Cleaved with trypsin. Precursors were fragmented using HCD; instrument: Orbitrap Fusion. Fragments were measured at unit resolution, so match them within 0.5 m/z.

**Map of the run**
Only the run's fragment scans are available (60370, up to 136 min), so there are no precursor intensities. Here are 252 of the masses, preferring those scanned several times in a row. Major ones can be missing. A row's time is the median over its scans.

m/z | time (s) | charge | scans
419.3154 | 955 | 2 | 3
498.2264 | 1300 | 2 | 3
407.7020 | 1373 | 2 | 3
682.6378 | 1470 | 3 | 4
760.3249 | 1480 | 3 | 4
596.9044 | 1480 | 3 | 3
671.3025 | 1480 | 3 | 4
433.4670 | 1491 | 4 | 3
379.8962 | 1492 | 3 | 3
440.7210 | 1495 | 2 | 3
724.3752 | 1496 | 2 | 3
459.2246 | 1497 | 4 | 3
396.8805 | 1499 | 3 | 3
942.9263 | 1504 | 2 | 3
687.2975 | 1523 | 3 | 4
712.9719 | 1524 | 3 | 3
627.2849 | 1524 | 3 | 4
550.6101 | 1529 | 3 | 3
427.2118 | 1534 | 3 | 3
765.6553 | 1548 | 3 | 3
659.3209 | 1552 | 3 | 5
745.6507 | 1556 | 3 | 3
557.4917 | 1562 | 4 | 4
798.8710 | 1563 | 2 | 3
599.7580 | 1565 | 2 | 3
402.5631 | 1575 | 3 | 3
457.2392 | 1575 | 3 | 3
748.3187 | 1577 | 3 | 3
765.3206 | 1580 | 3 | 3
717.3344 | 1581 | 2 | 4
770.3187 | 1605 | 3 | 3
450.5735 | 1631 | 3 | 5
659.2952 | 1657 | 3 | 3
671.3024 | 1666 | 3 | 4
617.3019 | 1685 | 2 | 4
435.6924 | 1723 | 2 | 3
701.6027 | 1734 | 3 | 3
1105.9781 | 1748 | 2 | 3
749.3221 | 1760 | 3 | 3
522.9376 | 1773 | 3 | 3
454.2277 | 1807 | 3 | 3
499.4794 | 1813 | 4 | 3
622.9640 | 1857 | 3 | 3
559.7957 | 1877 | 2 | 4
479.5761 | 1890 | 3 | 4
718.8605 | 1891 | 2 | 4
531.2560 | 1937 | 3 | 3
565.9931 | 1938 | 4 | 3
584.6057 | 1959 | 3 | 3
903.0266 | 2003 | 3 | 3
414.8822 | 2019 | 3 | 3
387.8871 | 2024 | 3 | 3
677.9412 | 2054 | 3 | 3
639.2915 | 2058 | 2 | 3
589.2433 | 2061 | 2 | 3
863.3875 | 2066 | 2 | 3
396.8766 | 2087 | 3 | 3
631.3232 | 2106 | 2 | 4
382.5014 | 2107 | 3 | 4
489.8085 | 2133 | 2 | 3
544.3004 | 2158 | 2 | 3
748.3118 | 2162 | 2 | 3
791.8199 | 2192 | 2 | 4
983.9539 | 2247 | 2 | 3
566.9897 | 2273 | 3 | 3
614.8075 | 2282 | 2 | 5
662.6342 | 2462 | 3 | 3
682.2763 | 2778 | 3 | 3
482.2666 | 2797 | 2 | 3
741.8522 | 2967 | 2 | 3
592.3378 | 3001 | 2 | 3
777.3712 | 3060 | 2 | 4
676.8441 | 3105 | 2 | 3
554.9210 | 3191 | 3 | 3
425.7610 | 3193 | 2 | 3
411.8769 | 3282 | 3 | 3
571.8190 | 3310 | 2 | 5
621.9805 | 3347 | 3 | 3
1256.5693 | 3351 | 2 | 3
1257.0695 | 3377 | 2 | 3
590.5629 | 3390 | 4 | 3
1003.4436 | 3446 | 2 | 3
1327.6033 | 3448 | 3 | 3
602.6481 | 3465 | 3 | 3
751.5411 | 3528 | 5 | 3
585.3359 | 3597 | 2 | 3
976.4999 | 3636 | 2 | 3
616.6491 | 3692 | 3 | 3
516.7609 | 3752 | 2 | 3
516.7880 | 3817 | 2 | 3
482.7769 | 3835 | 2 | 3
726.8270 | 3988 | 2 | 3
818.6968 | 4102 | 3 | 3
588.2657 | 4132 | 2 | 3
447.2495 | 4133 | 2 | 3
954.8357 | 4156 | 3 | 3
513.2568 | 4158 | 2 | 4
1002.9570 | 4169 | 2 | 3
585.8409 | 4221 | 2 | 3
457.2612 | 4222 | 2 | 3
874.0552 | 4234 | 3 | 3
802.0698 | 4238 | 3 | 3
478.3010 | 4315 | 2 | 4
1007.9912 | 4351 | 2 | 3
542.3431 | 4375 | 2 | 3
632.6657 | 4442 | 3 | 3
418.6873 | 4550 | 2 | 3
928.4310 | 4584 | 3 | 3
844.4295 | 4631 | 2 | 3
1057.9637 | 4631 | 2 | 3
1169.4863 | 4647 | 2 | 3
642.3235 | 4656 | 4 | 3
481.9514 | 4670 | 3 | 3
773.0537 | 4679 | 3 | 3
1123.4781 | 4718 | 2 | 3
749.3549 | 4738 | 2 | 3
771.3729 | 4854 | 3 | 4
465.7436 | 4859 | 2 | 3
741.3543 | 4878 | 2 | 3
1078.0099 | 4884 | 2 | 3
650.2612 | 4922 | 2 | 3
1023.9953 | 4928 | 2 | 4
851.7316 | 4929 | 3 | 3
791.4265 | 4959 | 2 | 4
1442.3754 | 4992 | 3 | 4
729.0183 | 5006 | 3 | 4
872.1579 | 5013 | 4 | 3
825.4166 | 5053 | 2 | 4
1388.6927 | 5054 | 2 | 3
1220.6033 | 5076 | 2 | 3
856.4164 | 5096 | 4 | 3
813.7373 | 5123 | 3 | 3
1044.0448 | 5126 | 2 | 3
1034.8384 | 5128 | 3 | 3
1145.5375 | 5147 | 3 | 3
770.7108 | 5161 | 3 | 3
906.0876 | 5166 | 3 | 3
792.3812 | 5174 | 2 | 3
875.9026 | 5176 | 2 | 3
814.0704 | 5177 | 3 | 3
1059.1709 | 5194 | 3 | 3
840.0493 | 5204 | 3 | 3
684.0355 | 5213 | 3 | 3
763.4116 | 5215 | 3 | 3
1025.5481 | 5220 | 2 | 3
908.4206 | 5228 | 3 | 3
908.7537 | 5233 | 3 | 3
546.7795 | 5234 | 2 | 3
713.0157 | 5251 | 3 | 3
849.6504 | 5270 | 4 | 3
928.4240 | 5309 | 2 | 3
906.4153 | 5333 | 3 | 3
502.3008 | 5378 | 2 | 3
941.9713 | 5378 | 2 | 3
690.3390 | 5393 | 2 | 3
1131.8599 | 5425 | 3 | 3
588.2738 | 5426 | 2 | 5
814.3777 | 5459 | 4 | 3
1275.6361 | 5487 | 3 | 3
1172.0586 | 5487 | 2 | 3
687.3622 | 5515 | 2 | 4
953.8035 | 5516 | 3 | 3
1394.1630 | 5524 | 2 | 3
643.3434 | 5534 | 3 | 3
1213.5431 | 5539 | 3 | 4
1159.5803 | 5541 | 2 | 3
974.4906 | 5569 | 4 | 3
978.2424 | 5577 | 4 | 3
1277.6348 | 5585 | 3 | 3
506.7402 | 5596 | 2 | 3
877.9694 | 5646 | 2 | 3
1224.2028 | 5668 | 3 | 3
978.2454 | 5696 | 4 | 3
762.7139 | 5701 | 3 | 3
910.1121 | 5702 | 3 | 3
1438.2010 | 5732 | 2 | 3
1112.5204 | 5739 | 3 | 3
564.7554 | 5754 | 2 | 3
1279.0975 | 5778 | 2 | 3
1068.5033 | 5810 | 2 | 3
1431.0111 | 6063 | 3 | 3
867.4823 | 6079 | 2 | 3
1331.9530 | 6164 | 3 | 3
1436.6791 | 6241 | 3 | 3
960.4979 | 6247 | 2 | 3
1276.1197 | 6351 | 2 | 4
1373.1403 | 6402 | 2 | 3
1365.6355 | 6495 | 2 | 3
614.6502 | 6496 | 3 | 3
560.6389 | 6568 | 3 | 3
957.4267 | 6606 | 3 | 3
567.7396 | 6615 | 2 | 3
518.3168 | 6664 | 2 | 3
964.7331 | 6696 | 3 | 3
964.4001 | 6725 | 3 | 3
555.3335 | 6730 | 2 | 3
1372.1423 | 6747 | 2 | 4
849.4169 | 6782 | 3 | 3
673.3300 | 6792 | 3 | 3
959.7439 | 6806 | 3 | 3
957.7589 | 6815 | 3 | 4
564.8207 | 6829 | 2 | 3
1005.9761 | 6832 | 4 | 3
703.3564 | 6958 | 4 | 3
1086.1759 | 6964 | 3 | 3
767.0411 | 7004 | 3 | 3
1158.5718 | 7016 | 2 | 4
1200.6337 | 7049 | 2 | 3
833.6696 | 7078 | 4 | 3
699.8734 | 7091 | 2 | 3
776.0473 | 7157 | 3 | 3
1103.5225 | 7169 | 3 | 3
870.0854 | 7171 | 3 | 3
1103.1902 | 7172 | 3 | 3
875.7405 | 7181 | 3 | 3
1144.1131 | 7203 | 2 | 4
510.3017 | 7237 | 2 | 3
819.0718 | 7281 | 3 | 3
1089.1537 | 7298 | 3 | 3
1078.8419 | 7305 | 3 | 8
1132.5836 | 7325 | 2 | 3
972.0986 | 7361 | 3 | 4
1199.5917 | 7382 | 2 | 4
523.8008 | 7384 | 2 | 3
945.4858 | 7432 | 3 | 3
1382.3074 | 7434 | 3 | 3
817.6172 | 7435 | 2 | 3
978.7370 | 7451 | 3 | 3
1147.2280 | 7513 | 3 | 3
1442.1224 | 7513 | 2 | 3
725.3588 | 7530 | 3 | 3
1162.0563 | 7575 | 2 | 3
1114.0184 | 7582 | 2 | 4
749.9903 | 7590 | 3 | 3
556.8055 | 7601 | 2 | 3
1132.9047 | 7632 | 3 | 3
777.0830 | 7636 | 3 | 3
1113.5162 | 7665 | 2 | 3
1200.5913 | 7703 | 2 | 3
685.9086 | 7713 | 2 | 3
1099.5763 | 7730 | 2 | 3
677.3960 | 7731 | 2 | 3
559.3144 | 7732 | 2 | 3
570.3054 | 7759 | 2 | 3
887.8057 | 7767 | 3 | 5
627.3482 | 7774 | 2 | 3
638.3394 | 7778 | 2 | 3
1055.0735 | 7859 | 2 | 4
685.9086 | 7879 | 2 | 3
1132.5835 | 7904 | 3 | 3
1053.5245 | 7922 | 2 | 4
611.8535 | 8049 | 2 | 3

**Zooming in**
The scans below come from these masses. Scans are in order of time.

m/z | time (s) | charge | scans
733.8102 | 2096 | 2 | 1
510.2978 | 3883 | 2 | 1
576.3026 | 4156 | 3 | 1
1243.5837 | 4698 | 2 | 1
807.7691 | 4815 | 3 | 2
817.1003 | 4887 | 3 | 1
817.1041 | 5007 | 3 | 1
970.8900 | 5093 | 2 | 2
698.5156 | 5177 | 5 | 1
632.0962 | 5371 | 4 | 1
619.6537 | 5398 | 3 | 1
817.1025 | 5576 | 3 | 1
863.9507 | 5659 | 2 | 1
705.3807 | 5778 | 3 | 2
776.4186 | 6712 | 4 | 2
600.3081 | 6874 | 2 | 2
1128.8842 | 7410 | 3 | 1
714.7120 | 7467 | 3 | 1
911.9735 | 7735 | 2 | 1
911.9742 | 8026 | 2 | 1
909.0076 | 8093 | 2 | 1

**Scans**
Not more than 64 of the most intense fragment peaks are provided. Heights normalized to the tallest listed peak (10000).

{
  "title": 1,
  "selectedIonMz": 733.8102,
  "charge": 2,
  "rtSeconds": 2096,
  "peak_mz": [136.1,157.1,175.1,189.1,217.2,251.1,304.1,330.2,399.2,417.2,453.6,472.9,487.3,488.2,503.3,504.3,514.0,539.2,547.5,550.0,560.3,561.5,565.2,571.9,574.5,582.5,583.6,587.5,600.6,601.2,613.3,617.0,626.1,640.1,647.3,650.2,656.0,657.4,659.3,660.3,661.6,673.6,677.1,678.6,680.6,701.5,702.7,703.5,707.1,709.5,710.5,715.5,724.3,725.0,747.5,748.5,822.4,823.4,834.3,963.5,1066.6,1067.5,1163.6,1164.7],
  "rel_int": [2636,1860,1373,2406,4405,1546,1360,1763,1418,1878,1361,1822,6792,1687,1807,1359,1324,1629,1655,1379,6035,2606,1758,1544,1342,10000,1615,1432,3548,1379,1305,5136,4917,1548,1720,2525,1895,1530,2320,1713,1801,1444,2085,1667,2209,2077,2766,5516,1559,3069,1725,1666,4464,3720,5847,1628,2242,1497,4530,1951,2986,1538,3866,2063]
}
Peptide candidates:
1) SESPCESPYPNEK, probability 0.90
Peaks accounted for: 136.1 is immonium Y; 189.1 is a2; 217.2 is b2; 304.1 is b3; 487.3 is y4; 488.2 is y4 isotope; 582.5 is y10++; 626.1 is y11++; 724.3 is precursor-H2O++; 747.5 is y6; 748.5 is y6 isotope; 834.3 is y7; 963.5 is y8; 1066.6 is y9; 1067.5 is y9 isotope; 1163.6 is y10; 1164.7 is y10 isotope

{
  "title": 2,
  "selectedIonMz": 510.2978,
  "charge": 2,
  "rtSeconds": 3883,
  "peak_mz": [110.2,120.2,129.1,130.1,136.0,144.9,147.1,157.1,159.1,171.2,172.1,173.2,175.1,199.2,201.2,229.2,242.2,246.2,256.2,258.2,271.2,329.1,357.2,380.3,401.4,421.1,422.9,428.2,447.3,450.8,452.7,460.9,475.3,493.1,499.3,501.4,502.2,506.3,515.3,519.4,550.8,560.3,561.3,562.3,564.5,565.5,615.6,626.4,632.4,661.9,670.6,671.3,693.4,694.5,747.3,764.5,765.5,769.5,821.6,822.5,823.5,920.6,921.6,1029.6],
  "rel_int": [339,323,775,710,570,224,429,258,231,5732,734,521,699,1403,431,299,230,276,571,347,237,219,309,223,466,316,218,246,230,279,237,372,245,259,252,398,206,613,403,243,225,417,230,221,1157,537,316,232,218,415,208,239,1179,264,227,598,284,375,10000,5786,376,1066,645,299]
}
Peptide candidates:
1) VVGAEYILR, probability 0.99
Peaks accounted for: 136.0 is immonium Y; 171.2 is a2; 175.1 is y1; 199.2 is b2; 256.2 is b3; 401.4 is y3; 501.4 is precursor-H2O++; 564.5 is y4; 565.5 is y4 isotope; 693.4 is y5; 694.5 is y5 isotope; 764.5 is y6; 765.5 is y6 isotope; 821.6 is y7; 822.5 is y7 isotope; 920.6 is y8; 921.6 is y8 isotope

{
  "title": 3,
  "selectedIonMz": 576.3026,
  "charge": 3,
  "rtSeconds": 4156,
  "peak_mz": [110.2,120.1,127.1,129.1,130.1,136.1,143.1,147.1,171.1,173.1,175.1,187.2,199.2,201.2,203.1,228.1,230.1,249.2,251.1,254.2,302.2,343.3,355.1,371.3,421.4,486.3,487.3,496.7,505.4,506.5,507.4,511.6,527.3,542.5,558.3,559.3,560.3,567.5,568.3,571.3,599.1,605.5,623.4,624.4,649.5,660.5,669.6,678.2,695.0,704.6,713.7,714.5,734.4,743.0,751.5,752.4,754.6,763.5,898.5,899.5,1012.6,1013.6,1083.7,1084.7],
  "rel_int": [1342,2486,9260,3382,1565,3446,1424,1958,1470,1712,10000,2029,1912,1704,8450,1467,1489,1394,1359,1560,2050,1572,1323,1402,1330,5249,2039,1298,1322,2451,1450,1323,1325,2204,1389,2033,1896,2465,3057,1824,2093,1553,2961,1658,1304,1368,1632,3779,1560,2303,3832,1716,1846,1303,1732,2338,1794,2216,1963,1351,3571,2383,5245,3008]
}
Peptide candidates:
1) AMVAGTLANFQHPT[+27.9949]LK, probability 0.60
Peaks accounted for: 110.2 is immonium H; 120.1 is immonium F; 129.1 is y1-H2O; 147.1 is y1; 175.1 is a2; 203.1 is b2; 302.2 is b3; 371.3 is y3-H2O; 486.3 is y4; 487.3 is y4 isotope; 542.5 is y9++; 599.1 is y10++; 623.4 is y5; 649.5 is y11++; 678.2 is y12++; 704.6 is y13-H2O++; 713.7 is y13++; 734.4 is b14++ or y6-NH3; 751.5 is y6; 898.5 is y7; 899.5 is y7 isotope; 1012.6 is y8; 1013.6 is y8 isotope; 1083.7 is y9; 1084.7 is y9 isotope

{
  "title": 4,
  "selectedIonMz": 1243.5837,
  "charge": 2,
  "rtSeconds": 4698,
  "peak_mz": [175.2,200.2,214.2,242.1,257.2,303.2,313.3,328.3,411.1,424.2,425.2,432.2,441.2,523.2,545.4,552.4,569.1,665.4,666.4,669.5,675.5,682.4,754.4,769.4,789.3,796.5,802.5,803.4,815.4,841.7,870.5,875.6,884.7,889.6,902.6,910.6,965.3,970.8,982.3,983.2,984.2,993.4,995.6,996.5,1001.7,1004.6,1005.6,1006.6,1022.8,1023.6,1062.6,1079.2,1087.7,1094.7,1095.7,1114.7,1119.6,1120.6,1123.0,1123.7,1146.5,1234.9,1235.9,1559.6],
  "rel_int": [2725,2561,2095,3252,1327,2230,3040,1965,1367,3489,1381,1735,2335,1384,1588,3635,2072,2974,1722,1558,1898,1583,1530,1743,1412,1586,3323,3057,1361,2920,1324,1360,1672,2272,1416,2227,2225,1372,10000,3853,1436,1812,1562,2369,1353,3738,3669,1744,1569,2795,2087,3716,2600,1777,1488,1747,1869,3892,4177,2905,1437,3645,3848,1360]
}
Peptide candidates:
1) QLAQQLNMEFYDSDQ[+0.9840]EIEKR, probability 0.70
2) QLAQQLNMEFYDSDQEIEKR at M+1, probability 0.10
Peaks accounted for (best match): 175.2 is y1; 214.2 is a2; 242.1 is b2; 303.2 is y2; 313.3 is b3; 424.2 is b4-NH3; 425.2 is b4-NH3 isotope; 432.2 is y3; 441.2 is b4; 545.4 is y4; 552.4 is b5-NH3; 665.4 is b6-NH3; 682.4 is b6; 796.5 is b7; 910.6 is b8-NH3; 1023.6 is y16++; 1087.7 is y17++; 1120.6 is y9; 1123.0 is y18++; 1234.9 is precursor-H2O++; 1559.6 is y12

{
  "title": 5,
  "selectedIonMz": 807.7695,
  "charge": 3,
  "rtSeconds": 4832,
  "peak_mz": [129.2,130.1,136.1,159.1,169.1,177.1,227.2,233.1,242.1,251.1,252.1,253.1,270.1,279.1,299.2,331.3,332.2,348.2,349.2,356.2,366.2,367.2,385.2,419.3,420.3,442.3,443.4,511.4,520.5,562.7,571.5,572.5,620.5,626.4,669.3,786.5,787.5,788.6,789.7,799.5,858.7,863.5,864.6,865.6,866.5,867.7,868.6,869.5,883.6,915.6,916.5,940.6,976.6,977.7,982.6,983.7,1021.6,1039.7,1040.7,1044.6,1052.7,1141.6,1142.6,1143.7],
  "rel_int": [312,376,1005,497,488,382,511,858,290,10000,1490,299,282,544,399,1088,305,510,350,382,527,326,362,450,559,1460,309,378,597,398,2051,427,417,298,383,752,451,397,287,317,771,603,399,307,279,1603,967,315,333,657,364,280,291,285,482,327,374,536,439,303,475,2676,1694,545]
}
Peptide candidates:
1) EQSKPVTIVGLQPEEGSSIPGIR, probability 0.90
Peaks accounted for: 442.3 is y4; 443.4 is y4 isotope; 571.5 is y11++; 786.5 is y8; 787.5 is y8 isotope; 883.6 is b8; 915.6 is y9; 916.5 is y9 isotope; 982.6 is b9; 983.7 is b9 isotope; 1021.6 is b10-H2O; 1039.7 is b10; 1040.7 is b10 isotope; 1044.6 is y10; 1141.6 is y11; 1142.6 is y11 isotope

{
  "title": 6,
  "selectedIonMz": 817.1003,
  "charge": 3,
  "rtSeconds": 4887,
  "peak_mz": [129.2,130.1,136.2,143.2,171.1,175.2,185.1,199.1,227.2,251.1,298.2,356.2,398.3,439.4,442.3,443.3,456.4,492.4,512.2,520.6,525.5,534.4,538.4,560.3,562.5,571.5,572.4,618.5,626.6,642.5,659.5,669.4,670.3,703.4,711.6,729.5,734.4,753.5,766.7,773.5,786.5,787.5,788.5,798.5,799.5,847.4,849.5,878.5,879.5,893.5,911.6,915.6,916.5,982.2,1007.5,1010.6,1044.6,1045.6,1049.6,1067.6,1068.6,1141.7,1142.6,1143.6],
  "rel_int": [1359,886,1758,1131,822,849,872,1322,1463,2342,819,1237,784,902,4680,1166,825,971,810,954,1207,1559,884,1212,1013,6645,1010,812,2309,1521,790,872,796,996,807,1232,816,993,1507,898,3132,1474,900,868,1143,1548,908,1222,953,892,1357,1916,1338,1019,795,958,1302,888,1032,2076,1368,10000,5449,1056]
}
Peptide candidates:
1) EQSKPVT[+27.9949]IVGLQPEEGSSIPGIR, probability 0.40
2) EQS[+27.9949]KPVTIVGLQPEEGSSIPGIR, probability 0.30
3) [+27.9949]-EQSKPVTIVGLQPEEGSSIPGIR, probability 0.20
Peaks accounted for (best match): 175.2 is y1; 442.3 is y4; 443.3 is y4 isotope; 456.4 is b8++; 534.4 is b10++; 538.4 is y5-NH3; 571.5 is y11++; 642.5 is y6; 669.4 is b6; 703.4 is b13++; 711.6 is y14-H2O++ or y7-H2O; 729.5 is y7; 786.5 is y8; 787.5 is y8 isotope; 798.5 is b7; 893.5 is b8-H2O; 911.6 is b8; 915.6 is y9; 916.5 is y9 isotope; 1010.6 is b9; 1044.6 is y10; 1045.6 is y10 isotope; 1049.6 is b10-H2O; 1067.6 is b10; 1068.6 is b10 isotope; 1141.7 is y11; 1142.6 is y11 isotope

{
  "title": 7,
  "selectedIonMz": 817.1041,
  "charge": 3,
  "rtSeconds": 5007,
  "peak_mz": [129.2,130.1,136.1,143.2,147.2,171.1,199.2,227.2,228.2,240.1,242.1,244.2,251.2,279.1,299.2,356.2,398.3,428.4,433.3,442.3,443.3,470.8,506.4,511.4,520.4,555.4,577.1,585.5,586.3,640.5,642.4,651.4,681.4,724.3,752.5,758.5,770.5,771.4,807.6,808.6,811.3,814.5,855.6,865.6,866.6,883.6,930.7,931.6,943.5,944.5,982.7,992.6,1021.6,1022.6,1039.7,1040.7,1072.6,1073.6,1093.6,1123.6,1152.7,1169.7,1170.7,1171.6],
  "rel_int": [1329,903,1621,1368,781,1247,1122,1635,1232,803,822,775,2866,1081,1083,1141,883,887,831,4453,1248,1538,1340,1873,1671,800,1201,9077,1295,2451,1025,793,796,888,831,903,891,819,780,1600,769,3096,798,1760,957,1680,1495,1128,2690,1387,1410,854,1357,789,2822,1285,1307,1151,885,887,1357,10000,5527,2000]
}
Relative to scan 5, the neutral mass is about 28.00 Da heavier. Shared peaks include scan 5's b8, b9, b10 and y4. Moved by the same mass, divided by the ion's charge: scan 5's y8 to 814.5, y9 to 943.5, y10 to 1072.6, y11 to 1169.7, y11++ to 585.5.
Peptide candidates:
1) EQSKPVTIVGLQPEEGS[+27.9949]SIPGIR, probability 0.80
2) EQSKPVTIVGLQPEEGSS[+27.9949]IPGIR, probability 0.05
Peaks accounted for (best match): 240.1 is b2-H2O; 442.3 is y4; 443.3 is y4 isotope; 520.4 is b10++; 555.4 is y5; 577.1 is b11++; 585.5 is y11++; 642.4 is y6; 651.4 is b6-H2O; 752.5 is b7-H2O; 770.5 is b7; 811.3 is precursor-H2O+++; 814.5 is y8; 855.6 is a8; 865.6 is b8-H2O; 883.6 is b8; 943.5 is y9; 944.5 is y9 isotope; 982.7 is b9; 1021.6 is b10-H2O; 1039.7 is b10; 1040.7 is b10 isotope; 1072.6 is y10; 1152.7 is b11; 1169.7 is y11; 1170.7 is y11 isotope

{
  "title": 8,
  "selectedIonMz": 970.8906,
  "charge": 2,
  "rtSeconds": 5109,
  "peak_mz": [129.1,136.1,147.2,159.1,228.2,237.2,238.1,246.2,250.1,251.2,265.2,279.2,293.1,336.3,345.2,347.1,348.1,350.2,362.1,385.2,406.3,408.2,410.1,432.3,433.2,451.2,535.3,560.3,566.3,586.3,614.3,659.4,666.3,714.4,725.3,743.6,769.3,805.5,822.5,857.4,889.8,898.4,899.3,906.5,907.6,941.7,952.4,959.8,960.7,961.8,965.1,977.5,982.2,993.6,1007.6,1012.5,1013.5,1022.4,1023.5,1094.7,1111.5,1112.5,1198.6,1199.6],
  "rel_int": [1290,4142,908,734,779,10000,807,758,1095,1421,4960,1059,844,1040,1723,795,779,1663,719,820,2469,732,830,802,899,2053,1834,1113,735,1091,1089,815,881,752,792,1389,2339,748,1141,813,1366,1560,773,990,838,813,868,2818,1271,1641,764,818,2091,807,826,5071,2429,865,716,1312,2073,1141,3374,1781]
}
Peptide candidates:
1) TYADYESVNECMEGVCK, probability 0.90
Peaks accounted for: 129.1 is y1-H2O; 136.1 is immonium Y; 147.2 is y1; 237.2 is a2; 250.1 is y2; 265.2 is b2; 336.3 is b3; 406.3 is y4; 433.2 is b4-H2O; 451.2 is b4; 535.3 is y5; 586.3 is a5; 614.3 is b5; 666.3 is y6; 725.3 is b6-H2O; 769.3 is y7; 898.4 is y8; 899.3 is y8 isotope; 1012.5 is y9; 1013.5 is y9 isotope; 1111.5 is y10; 1112.5 is y10 isotope; 1198.6 is y11; 1199.6 is y11 isotope

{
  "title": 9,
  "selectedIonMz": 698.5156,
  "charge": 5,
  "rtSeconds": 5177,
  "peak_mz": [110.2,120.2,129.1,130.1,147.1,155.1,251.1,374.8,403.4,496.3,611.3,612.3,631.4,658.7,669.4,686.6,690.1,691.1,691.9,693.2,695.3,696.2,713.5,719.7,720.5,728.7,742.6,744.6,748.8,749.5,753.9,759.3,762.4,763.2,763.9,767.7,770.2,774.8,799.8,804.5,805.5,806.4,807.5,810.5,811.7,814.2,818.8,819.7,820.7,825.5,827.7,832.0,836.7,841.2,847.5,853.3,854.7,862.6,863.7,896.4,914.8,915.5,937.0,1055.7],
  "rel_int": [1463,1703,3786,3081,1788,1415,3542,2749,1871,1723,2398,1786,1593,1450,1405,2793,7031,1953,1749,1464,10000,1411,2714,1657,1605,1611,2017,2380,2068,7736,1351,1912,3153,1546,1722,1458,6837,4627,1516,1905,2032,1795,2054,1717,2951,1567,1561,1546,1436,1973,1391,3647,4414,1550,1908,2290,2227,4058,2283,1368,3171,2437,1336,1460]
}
Peptide candidates: not identified

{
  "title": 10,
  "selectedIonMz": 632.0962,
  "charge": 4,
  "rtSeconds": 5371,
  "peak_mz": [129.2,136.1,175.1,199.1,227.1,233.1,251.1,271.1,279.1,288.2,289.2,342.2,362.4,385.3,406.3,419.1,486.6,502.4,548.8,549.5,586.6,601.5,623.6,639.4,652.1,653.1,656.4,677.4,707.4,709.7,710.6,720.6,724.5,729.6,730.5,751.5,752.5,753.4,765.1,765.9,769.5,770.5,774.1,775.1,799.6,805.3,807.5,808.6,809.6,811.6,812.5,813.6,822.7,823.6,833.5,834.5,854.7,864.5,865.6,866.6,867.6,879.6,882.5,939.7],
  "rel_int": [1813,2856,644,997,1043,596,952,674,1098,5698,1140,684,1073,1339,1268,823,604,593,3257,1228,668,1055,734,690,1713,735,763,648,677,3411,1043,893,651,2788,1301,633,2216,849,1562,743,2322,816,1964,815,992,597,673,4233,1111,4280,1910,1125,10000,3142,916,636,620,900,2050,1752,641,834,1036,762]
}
Peptide candidates:
1) QGNKVELLPEN[+0.9840]SEFKPIVVDLR, probability 0.95
Peaks accounted for: 175.1 is y1; 288.2 is y2; 385.3 is b7++ or y3-H2O; 406.3 is y7++; 502.4 is y4; 548.8 is y14+++; 586.6 is y15+++; 601.5 is y5; 639.4 is b6-NH3; 652.1 is y11++; 656.4 is b6; 709.7 is y12++; 720.6 is b13++; 751.5 is b7-H2O; 752.5 is b7-NH3; 753.4 is b7-NH3 isotope; 765.1 is y13-H2O++; 769.5 is b7; 770.5 is b7 isotope; 774.1 is y13++; 811.6 is y7; 812.5 is y7 isotope; 822.7 is y14++; 864.5 is b8-H2O; 882.5 is b8; 939.7 is y8

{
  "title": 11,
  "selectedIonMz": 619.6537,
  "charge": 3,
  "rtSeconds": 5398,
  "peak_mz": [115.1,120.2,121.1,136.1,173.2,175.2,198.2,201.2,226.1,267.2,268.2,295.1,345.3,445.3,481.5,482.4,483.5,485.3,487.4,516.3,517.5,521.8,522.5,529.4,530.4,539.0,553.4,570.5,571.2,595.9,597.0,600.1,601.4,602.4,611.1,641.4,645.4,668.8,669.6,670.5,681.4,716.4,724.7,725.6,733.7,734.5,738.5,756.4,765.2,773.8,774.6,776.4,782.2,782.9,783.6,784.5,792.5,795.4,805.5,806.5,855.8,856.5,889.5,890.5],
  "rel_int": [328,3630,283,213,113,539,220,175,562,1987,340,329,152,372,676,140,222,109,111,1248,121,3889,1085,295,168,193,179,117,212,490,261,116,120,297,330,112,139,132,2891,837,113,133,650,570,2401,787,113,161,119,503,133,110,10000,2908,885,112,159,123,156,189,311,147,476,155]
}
Peptide candidates:
1) FFPQFNDRFEAIAVR, probability 0.99
Peaks accounted for: 120.2 is immonium F; 175.2 is y1; 267.2 is a2; 295.1 is b2; 481.5 is y8++; 521.8 is y13+++; 529.4 is y5; 595.9 is y10++; 669.6 is y11++; 733.7 is y12++; 782.2 is y13++; 783.6 is b13-H2O++; 855.8 is y14++

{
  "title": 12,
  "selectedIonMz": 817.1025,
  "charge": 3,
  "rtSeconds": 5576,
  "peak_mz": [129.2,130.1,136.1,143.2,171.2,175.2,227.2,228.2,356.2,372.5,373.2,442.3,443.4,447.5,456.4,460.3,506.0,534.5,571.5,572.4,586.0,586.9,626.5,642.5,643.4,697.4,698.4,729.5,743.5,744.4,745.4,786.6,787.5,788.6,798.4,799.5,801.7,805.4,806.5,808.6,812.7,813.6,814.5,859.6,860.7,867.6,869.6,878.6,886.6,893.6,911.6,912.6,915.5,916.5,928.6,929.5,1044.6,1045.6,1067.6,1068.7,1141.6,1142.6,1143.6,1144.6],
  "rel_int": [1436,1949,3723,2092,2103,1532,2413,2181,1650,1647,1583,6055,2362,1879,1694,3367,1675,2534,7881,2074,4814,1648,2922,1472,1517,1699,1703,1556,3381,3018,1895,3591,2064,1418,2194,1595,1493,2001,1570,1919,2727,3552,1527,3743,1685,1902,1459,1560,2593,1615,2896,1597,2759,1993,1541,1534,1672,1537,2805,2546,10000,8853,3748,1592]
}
Peptide candidates:
1) EQS[+27.9949]KPVTIVGLQPEEGSSIPGIR, probability 0.45
2) [+27.9949]-EQSKPVTIVGLQPEEGSSIPGIR, probability 0.35
Peaks accounted for (best match): 175.2 is y1; 356.2 is b3-NH3; 442.3 is y4; 443.4 is y4 isotope; 456.4 is b8++; 506.0 is b9++; 534.5 is b10++; 571.5 is y11++; 626.5 is y12-H2O++; 642.5 is y6; 697.4 is b6; 729.5 is y7; 786.6 is y8; 787.5 is y8 isotope; 798.4 is b7; 893.6 is b8-H2O; 911.6 is b8; 912.6 is b8 isotope; 915.5 is y9; 916.5 is y9 isotope; 1044.6 is y10; 1067.6 is b10; 1141.6 is y11; 1142.6 is y11 isotope

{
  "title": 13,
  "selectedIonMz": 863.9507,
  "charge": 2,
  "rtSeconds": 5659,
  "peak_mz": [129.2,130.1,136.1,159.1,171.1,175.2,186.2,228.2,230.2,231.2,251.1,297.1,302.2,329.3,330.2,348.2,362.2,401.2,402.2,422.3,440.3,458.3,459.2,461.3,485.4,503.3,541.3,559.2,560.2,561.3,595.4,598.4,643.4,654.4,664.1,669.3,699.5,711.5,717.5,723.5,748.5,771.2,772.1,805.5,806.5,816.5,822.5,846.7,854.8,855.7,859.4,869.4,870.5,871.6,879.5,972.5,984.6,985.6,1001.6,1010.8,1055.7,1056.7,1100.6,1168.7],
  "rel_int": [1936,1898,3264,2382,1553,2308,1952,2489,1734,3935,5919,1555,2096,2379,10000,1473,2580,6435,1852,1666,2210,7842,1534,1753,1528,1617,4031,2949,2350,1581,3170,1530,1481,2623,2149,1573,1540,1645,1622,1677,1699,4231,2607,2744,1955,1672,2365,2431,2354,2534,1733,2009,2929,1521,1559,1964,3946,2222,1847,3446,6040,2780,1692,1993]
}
Peptide candidates:
1) [+27.9949]-AMVAGTLANFQHPTLK, probability 0.85
Peaks accounted for: 129.2 is y1-H2O; 231.2 is b2; 302.2 is a3; 330.2 is b3; 401.2 is b4; 402.2 is b4 isotope; 440.3 is y4-H2O or b5-H2O; 458.3 is b5 or y4; 541.3 is b6-H2O; 559.2 is b6; 595.4 is y5; 654.4 is b7-H2O; 664.1 is y12++; 699.5 is y13++; 723.5 is y6; 870.5 is y7; 871.6 is y7 isotope; 984.6 is y8; 985.6 is y8 isotope; 1055.7 is y9; 1056.7 is y9 isotope; 1168.7 is y10

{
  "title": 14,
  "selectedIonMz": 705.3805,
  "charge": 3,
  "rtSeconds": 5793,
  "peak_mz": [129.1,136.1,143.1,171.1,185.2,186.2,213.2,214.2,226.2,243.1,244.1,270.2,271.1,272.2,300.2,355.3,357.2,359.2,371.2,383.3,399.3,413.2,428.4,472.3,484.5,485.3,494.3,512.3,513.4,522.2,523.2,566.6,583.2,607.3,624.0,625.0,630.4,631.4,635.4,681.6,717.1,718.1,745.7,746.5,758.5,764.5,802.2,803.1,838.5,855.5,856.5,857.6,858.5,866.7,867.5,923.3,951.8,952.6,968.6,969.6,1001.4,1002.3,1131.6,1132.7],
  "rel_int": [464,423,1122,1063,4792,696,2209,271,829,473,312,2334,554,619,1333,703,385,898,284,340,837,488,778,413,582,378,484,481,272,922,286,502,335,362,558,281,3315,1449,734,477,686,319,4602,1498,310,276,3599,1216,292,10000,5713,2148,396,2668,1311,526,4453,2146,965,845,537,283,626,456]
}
Peptide candidates:
1) IVGLEIGADDYIPKPFNPR, probability 0.99
Peaks accounted for: 136.1 is immonium Y; 185.2 is a2; 213.2 is b2; 270.2 is b3; 272.2 is y2; 355.3 is a4; 383.3 is b4; 428.4 is y7++; 494.3 is b5-H2O; 512.3 is b5; 566.6 is y9++; 607.3 is b6-H2O; 624.0 is y10++; 630.4 is y5; 631.4 is y5 isotope; 681.6 is y11++; 717.1 is y12++; 745.7 is y13++; 758.5 is y6; 802.2 is y14++; 838.5 is y7-NH3; 855.5 is y7; 856.5 is y7 isotope; 866.7 is y15++; 951.8 is y17++; 968.6 is y8; 1131.6 is y9; 1132.7 is y9 isotope

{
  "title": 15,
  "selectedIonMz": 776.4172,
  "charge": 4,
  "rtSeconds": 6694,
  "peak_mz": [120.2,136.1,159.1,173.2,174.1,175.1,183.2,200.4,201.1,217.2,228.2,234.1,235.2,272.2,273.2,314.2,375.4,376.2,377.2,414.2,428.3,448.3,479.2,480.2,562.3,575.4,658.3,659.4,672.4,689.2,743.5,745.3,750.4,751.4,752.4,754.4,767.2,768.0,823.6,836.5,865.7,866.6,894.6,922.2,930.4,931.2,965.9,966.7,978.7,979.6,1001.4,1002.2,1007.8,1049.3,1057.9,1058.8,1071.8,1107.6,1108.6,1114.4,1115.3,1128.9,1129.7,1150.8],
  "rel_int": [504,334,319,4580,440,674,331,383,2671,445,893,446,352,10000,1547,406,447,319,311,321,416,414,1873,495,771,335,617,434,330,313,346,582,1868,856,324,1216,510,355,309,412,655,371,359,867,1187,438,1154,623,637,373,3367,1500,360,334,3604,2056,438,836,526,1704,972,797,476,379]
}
Peptide candidates:
1) TVINFDNAIIAAGSRPIQ[+0.9840]LPFIPHEDPR, probability 0.45
2) TVINFDNAIIAAGSRPIQLPFIPHEDPR at M+1, probability 0.30
3) TVINFDN[+0.9840]AIIAAGSRPIQLPFIPHEDPR, probability 0.10
Peaks accounted for (best match): 120.2 is immonium F; 173.2 is a2; 175.1 is y1; 183.2 is b2-H2O; 201.1 is b2; 272.2 is y2; 314.2 is b3; 428.3 is b4; 575.4 is b5; 672.4 is b6-H2O; 750.4 is y6; 751.4 is y6 isotope; 965.9 is y17++; 1001.4 is y27+++ or y18++; 1057.9 is y19++; 1107.6 is y9; 1108.6 is y9 isotope; 1114.4 is y20++

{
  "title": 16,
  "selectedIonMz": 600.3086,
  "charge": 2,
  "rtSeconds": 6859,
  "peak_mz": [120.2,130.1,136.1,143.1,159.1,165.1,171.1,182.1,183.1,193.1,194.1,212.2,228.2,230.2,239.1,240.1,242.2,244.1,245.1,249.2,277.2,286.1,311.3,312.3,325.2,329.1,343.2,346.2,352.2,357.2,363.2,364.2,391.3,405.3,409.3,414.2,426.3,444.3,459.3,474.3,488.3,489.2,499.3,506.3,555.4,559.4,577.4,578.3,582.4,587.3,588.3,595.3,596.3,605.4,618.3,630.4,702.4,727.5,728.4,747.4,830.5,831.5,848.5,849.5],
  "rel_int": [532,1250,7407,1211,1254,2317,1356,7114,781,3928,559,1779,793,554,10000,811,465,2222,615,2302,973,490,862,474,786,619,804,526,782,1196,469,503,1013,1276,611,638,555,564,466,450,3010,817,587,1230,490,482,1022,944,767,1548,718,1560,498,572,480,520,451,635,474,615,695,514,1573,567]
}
Peptide candidates:
1) YIQTVWGLGY, probability 0.99
Peaks accounted for: 159.1 is immonium W; 165.1 is y1-NH3; 182.1 is y1; 239.1 is y2; 249.2 is a2; 277.2 is b2; 352.2 is y3; 391.3 is y4-H2O; 405.3 is b3; 409.3 is y4; 488.3 is b4-H2O; 506.3 is b4; 577.4 is a5 or y5-H2O; 587.3 is b5-H2O; 595.3 is y5; 596.3 is y5 isotope; 605.4 is b5; 830.5 is b7-H2O; 848.5 is b7; 849.5 is b7 isotope

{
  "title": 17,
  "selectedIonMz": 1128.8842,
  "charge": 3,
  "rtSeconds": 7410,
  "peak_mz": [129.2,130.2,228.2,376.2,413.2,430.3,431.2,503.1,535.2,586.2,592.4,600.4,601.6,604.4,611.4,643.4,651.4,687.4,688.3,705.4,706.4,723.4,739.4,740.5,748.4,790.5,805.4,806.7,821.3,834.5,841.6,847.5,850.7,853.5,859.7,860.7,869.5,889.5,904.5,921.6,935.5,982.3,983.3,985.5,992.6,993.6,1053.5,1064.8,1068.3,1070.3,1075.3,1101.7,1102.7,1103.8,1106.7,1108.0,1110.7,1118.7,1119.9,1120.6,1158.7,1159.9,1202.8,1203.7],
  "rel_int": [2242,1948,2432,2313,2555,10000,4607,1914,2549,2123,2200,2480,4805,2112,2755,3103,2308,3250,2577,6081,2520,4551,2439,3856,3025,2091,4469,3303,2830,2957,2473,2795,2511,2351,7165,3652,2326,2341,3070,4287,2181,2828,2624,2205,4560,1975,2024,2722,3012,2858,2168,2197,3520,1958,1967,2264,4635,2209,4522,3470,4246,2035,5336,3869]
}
Peptide candidates: unidentified

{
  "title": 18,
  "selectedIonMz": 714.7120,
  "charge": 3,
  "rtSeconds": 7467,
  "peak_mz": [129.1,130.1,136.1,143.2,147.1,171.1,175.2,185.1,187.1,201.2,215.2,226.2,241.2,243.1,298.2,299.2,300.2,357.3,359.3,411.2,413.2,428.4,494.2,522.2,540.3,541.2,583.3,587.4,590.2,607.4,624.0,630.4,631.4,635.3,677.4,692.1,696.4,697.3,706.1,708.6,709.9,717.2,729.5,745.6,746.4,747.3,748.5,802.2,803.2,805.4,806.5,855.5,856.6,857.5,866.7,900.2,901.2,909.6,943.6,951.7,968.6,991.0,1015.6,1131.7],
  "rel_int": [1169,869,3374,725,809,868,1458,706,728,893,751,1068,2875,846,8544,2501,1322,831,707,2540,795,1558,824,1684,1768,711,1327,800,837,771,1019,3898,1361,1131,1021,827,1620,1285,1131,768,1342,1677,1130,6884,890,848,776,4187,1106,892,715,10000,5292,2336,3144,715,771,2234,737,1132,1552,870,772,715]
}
Compared with scan 14, the neutral mass is about 27.99 Da heavier. Shared peaks include that scan's y8, y9, y10++, y12++, y13++, y14++, y15++ and y17++. Shifted by that mass: scan 14's b2 to 241.2, b3 to 298.2, b4 to 411.2, b5 to 540.3.
Peptide candidates:
1) [+27.9949]-IVGLEIGADDYIPKPFNPR, probability 0.85
Peaks accounted for: 136.1 is immonium Y; 175.2 is y1; 241.2 is b2; 298.2 is b3; 411.2 is b4; 428.4 is y7++; 540.3 is b5; 541.2 is b5 isotope; 624.0 is y10++; 630.4 is y5; 631.4 is y5 isotope; 717.2 is y12++; 745.6 is y13++; 802.2 is y14++; 805.4 is b15++; 855.5 is y7; 856.6 is y7 isotope; 866.7 is y15++; 951.7 is y17++; 968.6 is y8; 1131.7 is y9

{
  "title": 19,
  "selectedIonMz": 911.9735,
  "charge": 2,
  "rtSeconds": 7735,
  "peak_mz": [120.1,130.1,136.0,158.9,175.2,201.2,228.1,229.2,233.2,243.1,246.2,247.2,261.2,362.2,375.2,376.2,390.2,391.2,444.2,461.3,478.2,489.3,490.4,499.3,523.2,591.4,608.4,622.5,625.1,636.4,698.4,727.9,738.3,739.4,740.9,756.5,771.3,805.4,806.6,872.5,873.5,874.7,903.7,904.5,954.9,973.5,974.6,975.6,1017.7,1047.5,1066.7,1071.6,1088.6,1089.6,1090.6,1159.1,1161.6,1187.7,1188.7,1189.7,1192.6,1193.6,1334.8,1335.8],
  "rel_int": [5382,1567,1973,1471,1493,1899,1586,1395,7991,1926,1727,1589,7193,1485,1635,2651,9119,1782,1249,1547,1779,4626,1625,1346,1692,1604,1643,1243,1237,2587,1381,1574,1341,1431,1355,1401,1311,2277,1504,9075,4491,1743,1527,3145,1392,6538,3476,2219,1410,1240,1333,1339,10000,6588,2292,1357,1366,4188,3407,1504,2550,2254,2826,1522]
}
Peptide candidates:
1) FIEVFVDTPLAICEAR, probability 0.90
Peaks accounted for: 175.2 is y1; 228.1 is y2-H2O; 233.2 is a2; 243.1 is b2-H2O; 246.2 is y2; 261.2 is b2; 362.2 is a3; 375.2 is y3; 390.2 is b3; 391.2 is b3 isotope; 461.3 is a4; 478.2 is y4; 489.3 is b4; 490.4 is b4 isotope; 591.4 is y5; 608.4 is a5; 636.4 is b5; 872.5 is y8; 873.5 is y8 isotope; 973.5 is y9; 974.6 is y9 isotope; 1088.6 is y10; 1089.6 is y10 isotope; 1161.6 is b10; 1187.7 is y11; 1188.7 is y11 isotope; 1334.8 is y12; 1335.8 is y12 isotope

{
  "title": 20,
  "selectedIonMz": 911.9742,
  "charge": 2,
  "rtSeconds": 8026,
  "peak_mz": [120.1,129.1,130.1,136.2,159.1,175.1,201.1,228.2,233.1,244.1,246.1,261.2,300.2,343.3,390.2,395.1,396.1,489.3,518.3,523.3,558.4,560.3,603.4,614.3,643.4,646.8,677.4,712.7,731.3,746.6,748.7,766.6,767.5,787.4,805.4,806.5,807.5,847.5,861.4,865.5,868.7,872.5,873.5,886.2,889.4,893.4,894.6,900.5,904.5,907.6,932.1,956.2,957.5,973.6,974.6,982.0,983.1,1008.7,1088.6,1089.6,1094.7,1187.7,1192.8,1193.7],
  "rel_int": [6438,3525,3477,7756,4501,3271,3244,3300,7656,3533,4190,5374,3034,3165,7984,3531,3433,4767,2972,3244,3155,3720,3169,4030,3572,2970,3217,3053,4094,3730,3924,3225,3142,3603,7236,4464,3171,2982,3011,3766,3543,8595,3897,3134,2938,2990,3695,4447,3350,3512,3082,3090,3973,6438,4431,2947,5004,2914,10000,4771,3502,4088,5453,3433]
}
The same precursor as scan 19, but 5 min later. Shared peaks include that scan's b3, b4, y1, y2, y8, y9, y10 and y11.
Peptide candidates:
1) FIEVFVDTPLAICEAR, probability 0.90
Peaks accounted for: 175.1 is y1; 228.2 is y2-H2O; 233.1 is a2; 246.1 is y2; 261.2 is b2; 390.2 is b3; 489.3 is b4; 872.5 is y8; 873.5 is y8 isotope; 973.6 is y9; 974.6 is y9 isotope; 1088.6 is y10; 1089.6 is y10 isotope; 1187.7 is y11

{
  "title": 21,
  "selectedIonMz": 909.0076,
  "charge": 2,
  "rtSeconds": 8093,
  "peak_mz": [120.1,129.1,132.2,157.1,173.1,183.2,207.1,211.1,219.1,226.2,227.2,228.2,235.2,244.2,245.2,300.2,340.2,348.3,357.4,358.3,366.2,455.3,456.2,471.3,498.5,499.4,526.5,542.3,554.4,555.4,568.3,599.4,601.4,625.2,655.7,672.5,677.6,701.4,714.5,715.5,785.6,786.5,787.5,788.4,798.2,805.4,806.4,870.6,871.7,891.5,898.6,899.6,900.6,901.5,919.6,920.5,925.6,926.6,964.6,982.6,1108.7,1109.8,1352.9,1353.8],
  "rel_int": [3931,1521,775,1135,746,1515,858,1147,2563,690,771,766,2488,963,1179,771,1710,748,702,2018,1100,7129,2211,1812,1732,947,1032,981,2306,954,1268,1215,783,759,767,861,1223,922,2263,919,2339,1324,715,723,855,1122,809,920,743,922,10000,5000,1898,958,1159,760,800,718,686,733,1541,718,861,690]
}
Peptide candidates:
1) AIDKPFLLPIEDVFSI, probability 0.99
Peaks accounted for: 120.1 is immonium F; 132.2 is y1; 157.1 is a2; 219.1 is y2; 300.2 is b3; 348.3 is y3-H2O; 366.2 is y3; 498.5 is b9++; 672.5 is b6; 785.6 is b7; 786.5 is b7 isotope; 870.6 is a8; 898.6 is b8; 899.6 is b8 isotope; 919.6 is y8; 920.5 is y8 isotope; 1108.7 is b10; 1109.8 is b10 isotope; 1352.9 is b12; 1353.8 is b12 isotope

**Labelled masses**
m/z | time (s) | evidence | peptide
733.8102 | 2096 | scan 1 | SESPCESPYPNEK
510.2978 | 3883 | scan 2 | VVGAEYILR
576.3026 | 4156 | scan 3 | AMVAGTLANFQHPT[+27.9949]LK (uncertain)
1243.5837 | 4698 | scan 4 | QLAQQLNMEFYDSDQ[+0.9840]EIEKR (uncertain)
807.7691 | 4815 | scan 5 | EQSKPVTIVGLQPEEGSSIPGIR
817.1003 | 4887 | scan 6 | EQSKPVT[+27.9949]IVGLQPEEGSSIPGIR (site uncertain)
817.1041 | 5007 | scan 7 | EQSKPVTIVGLQPEEGS[+27.9949]SIPGIR (site uncertain)
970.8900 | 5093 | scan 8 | TYADYESVNECMEGVCK
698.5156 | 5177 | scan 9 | unknown
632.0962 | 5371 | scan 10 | QGNKVELLPEN[+0.9840]SEFKPIVVDLR
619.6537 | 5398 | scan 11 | FFPQFNDRFEAIAVR
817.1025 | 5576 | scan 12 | EQS[+27.9949]KPVTIVGLQPEEGSSIPGIR (only a guess)
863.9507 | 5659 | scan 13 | [+27.9949]-AMVAGTLANFQHPTLK
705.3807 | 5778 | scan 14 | IVGLEIGADDYIPKPFNPR
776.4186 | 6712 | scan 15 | TVINFDNAIIAAGSRPIQ[+0.9840]LPFIPHEDPR (modification uncertain)
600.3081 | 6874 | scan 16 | YIQTVWGLGY
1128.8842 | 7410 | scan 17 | unknown
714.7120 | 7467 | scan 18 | [+27.9949]-IVGLEIGADDYIPKPFNPR
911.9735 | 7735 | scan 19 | FIEVFVDTPLAICEAR
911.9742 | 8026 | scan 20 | FIEVFVDTPLAICEAR
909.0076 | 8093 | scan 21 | AIDKPFLLPIEDVFSI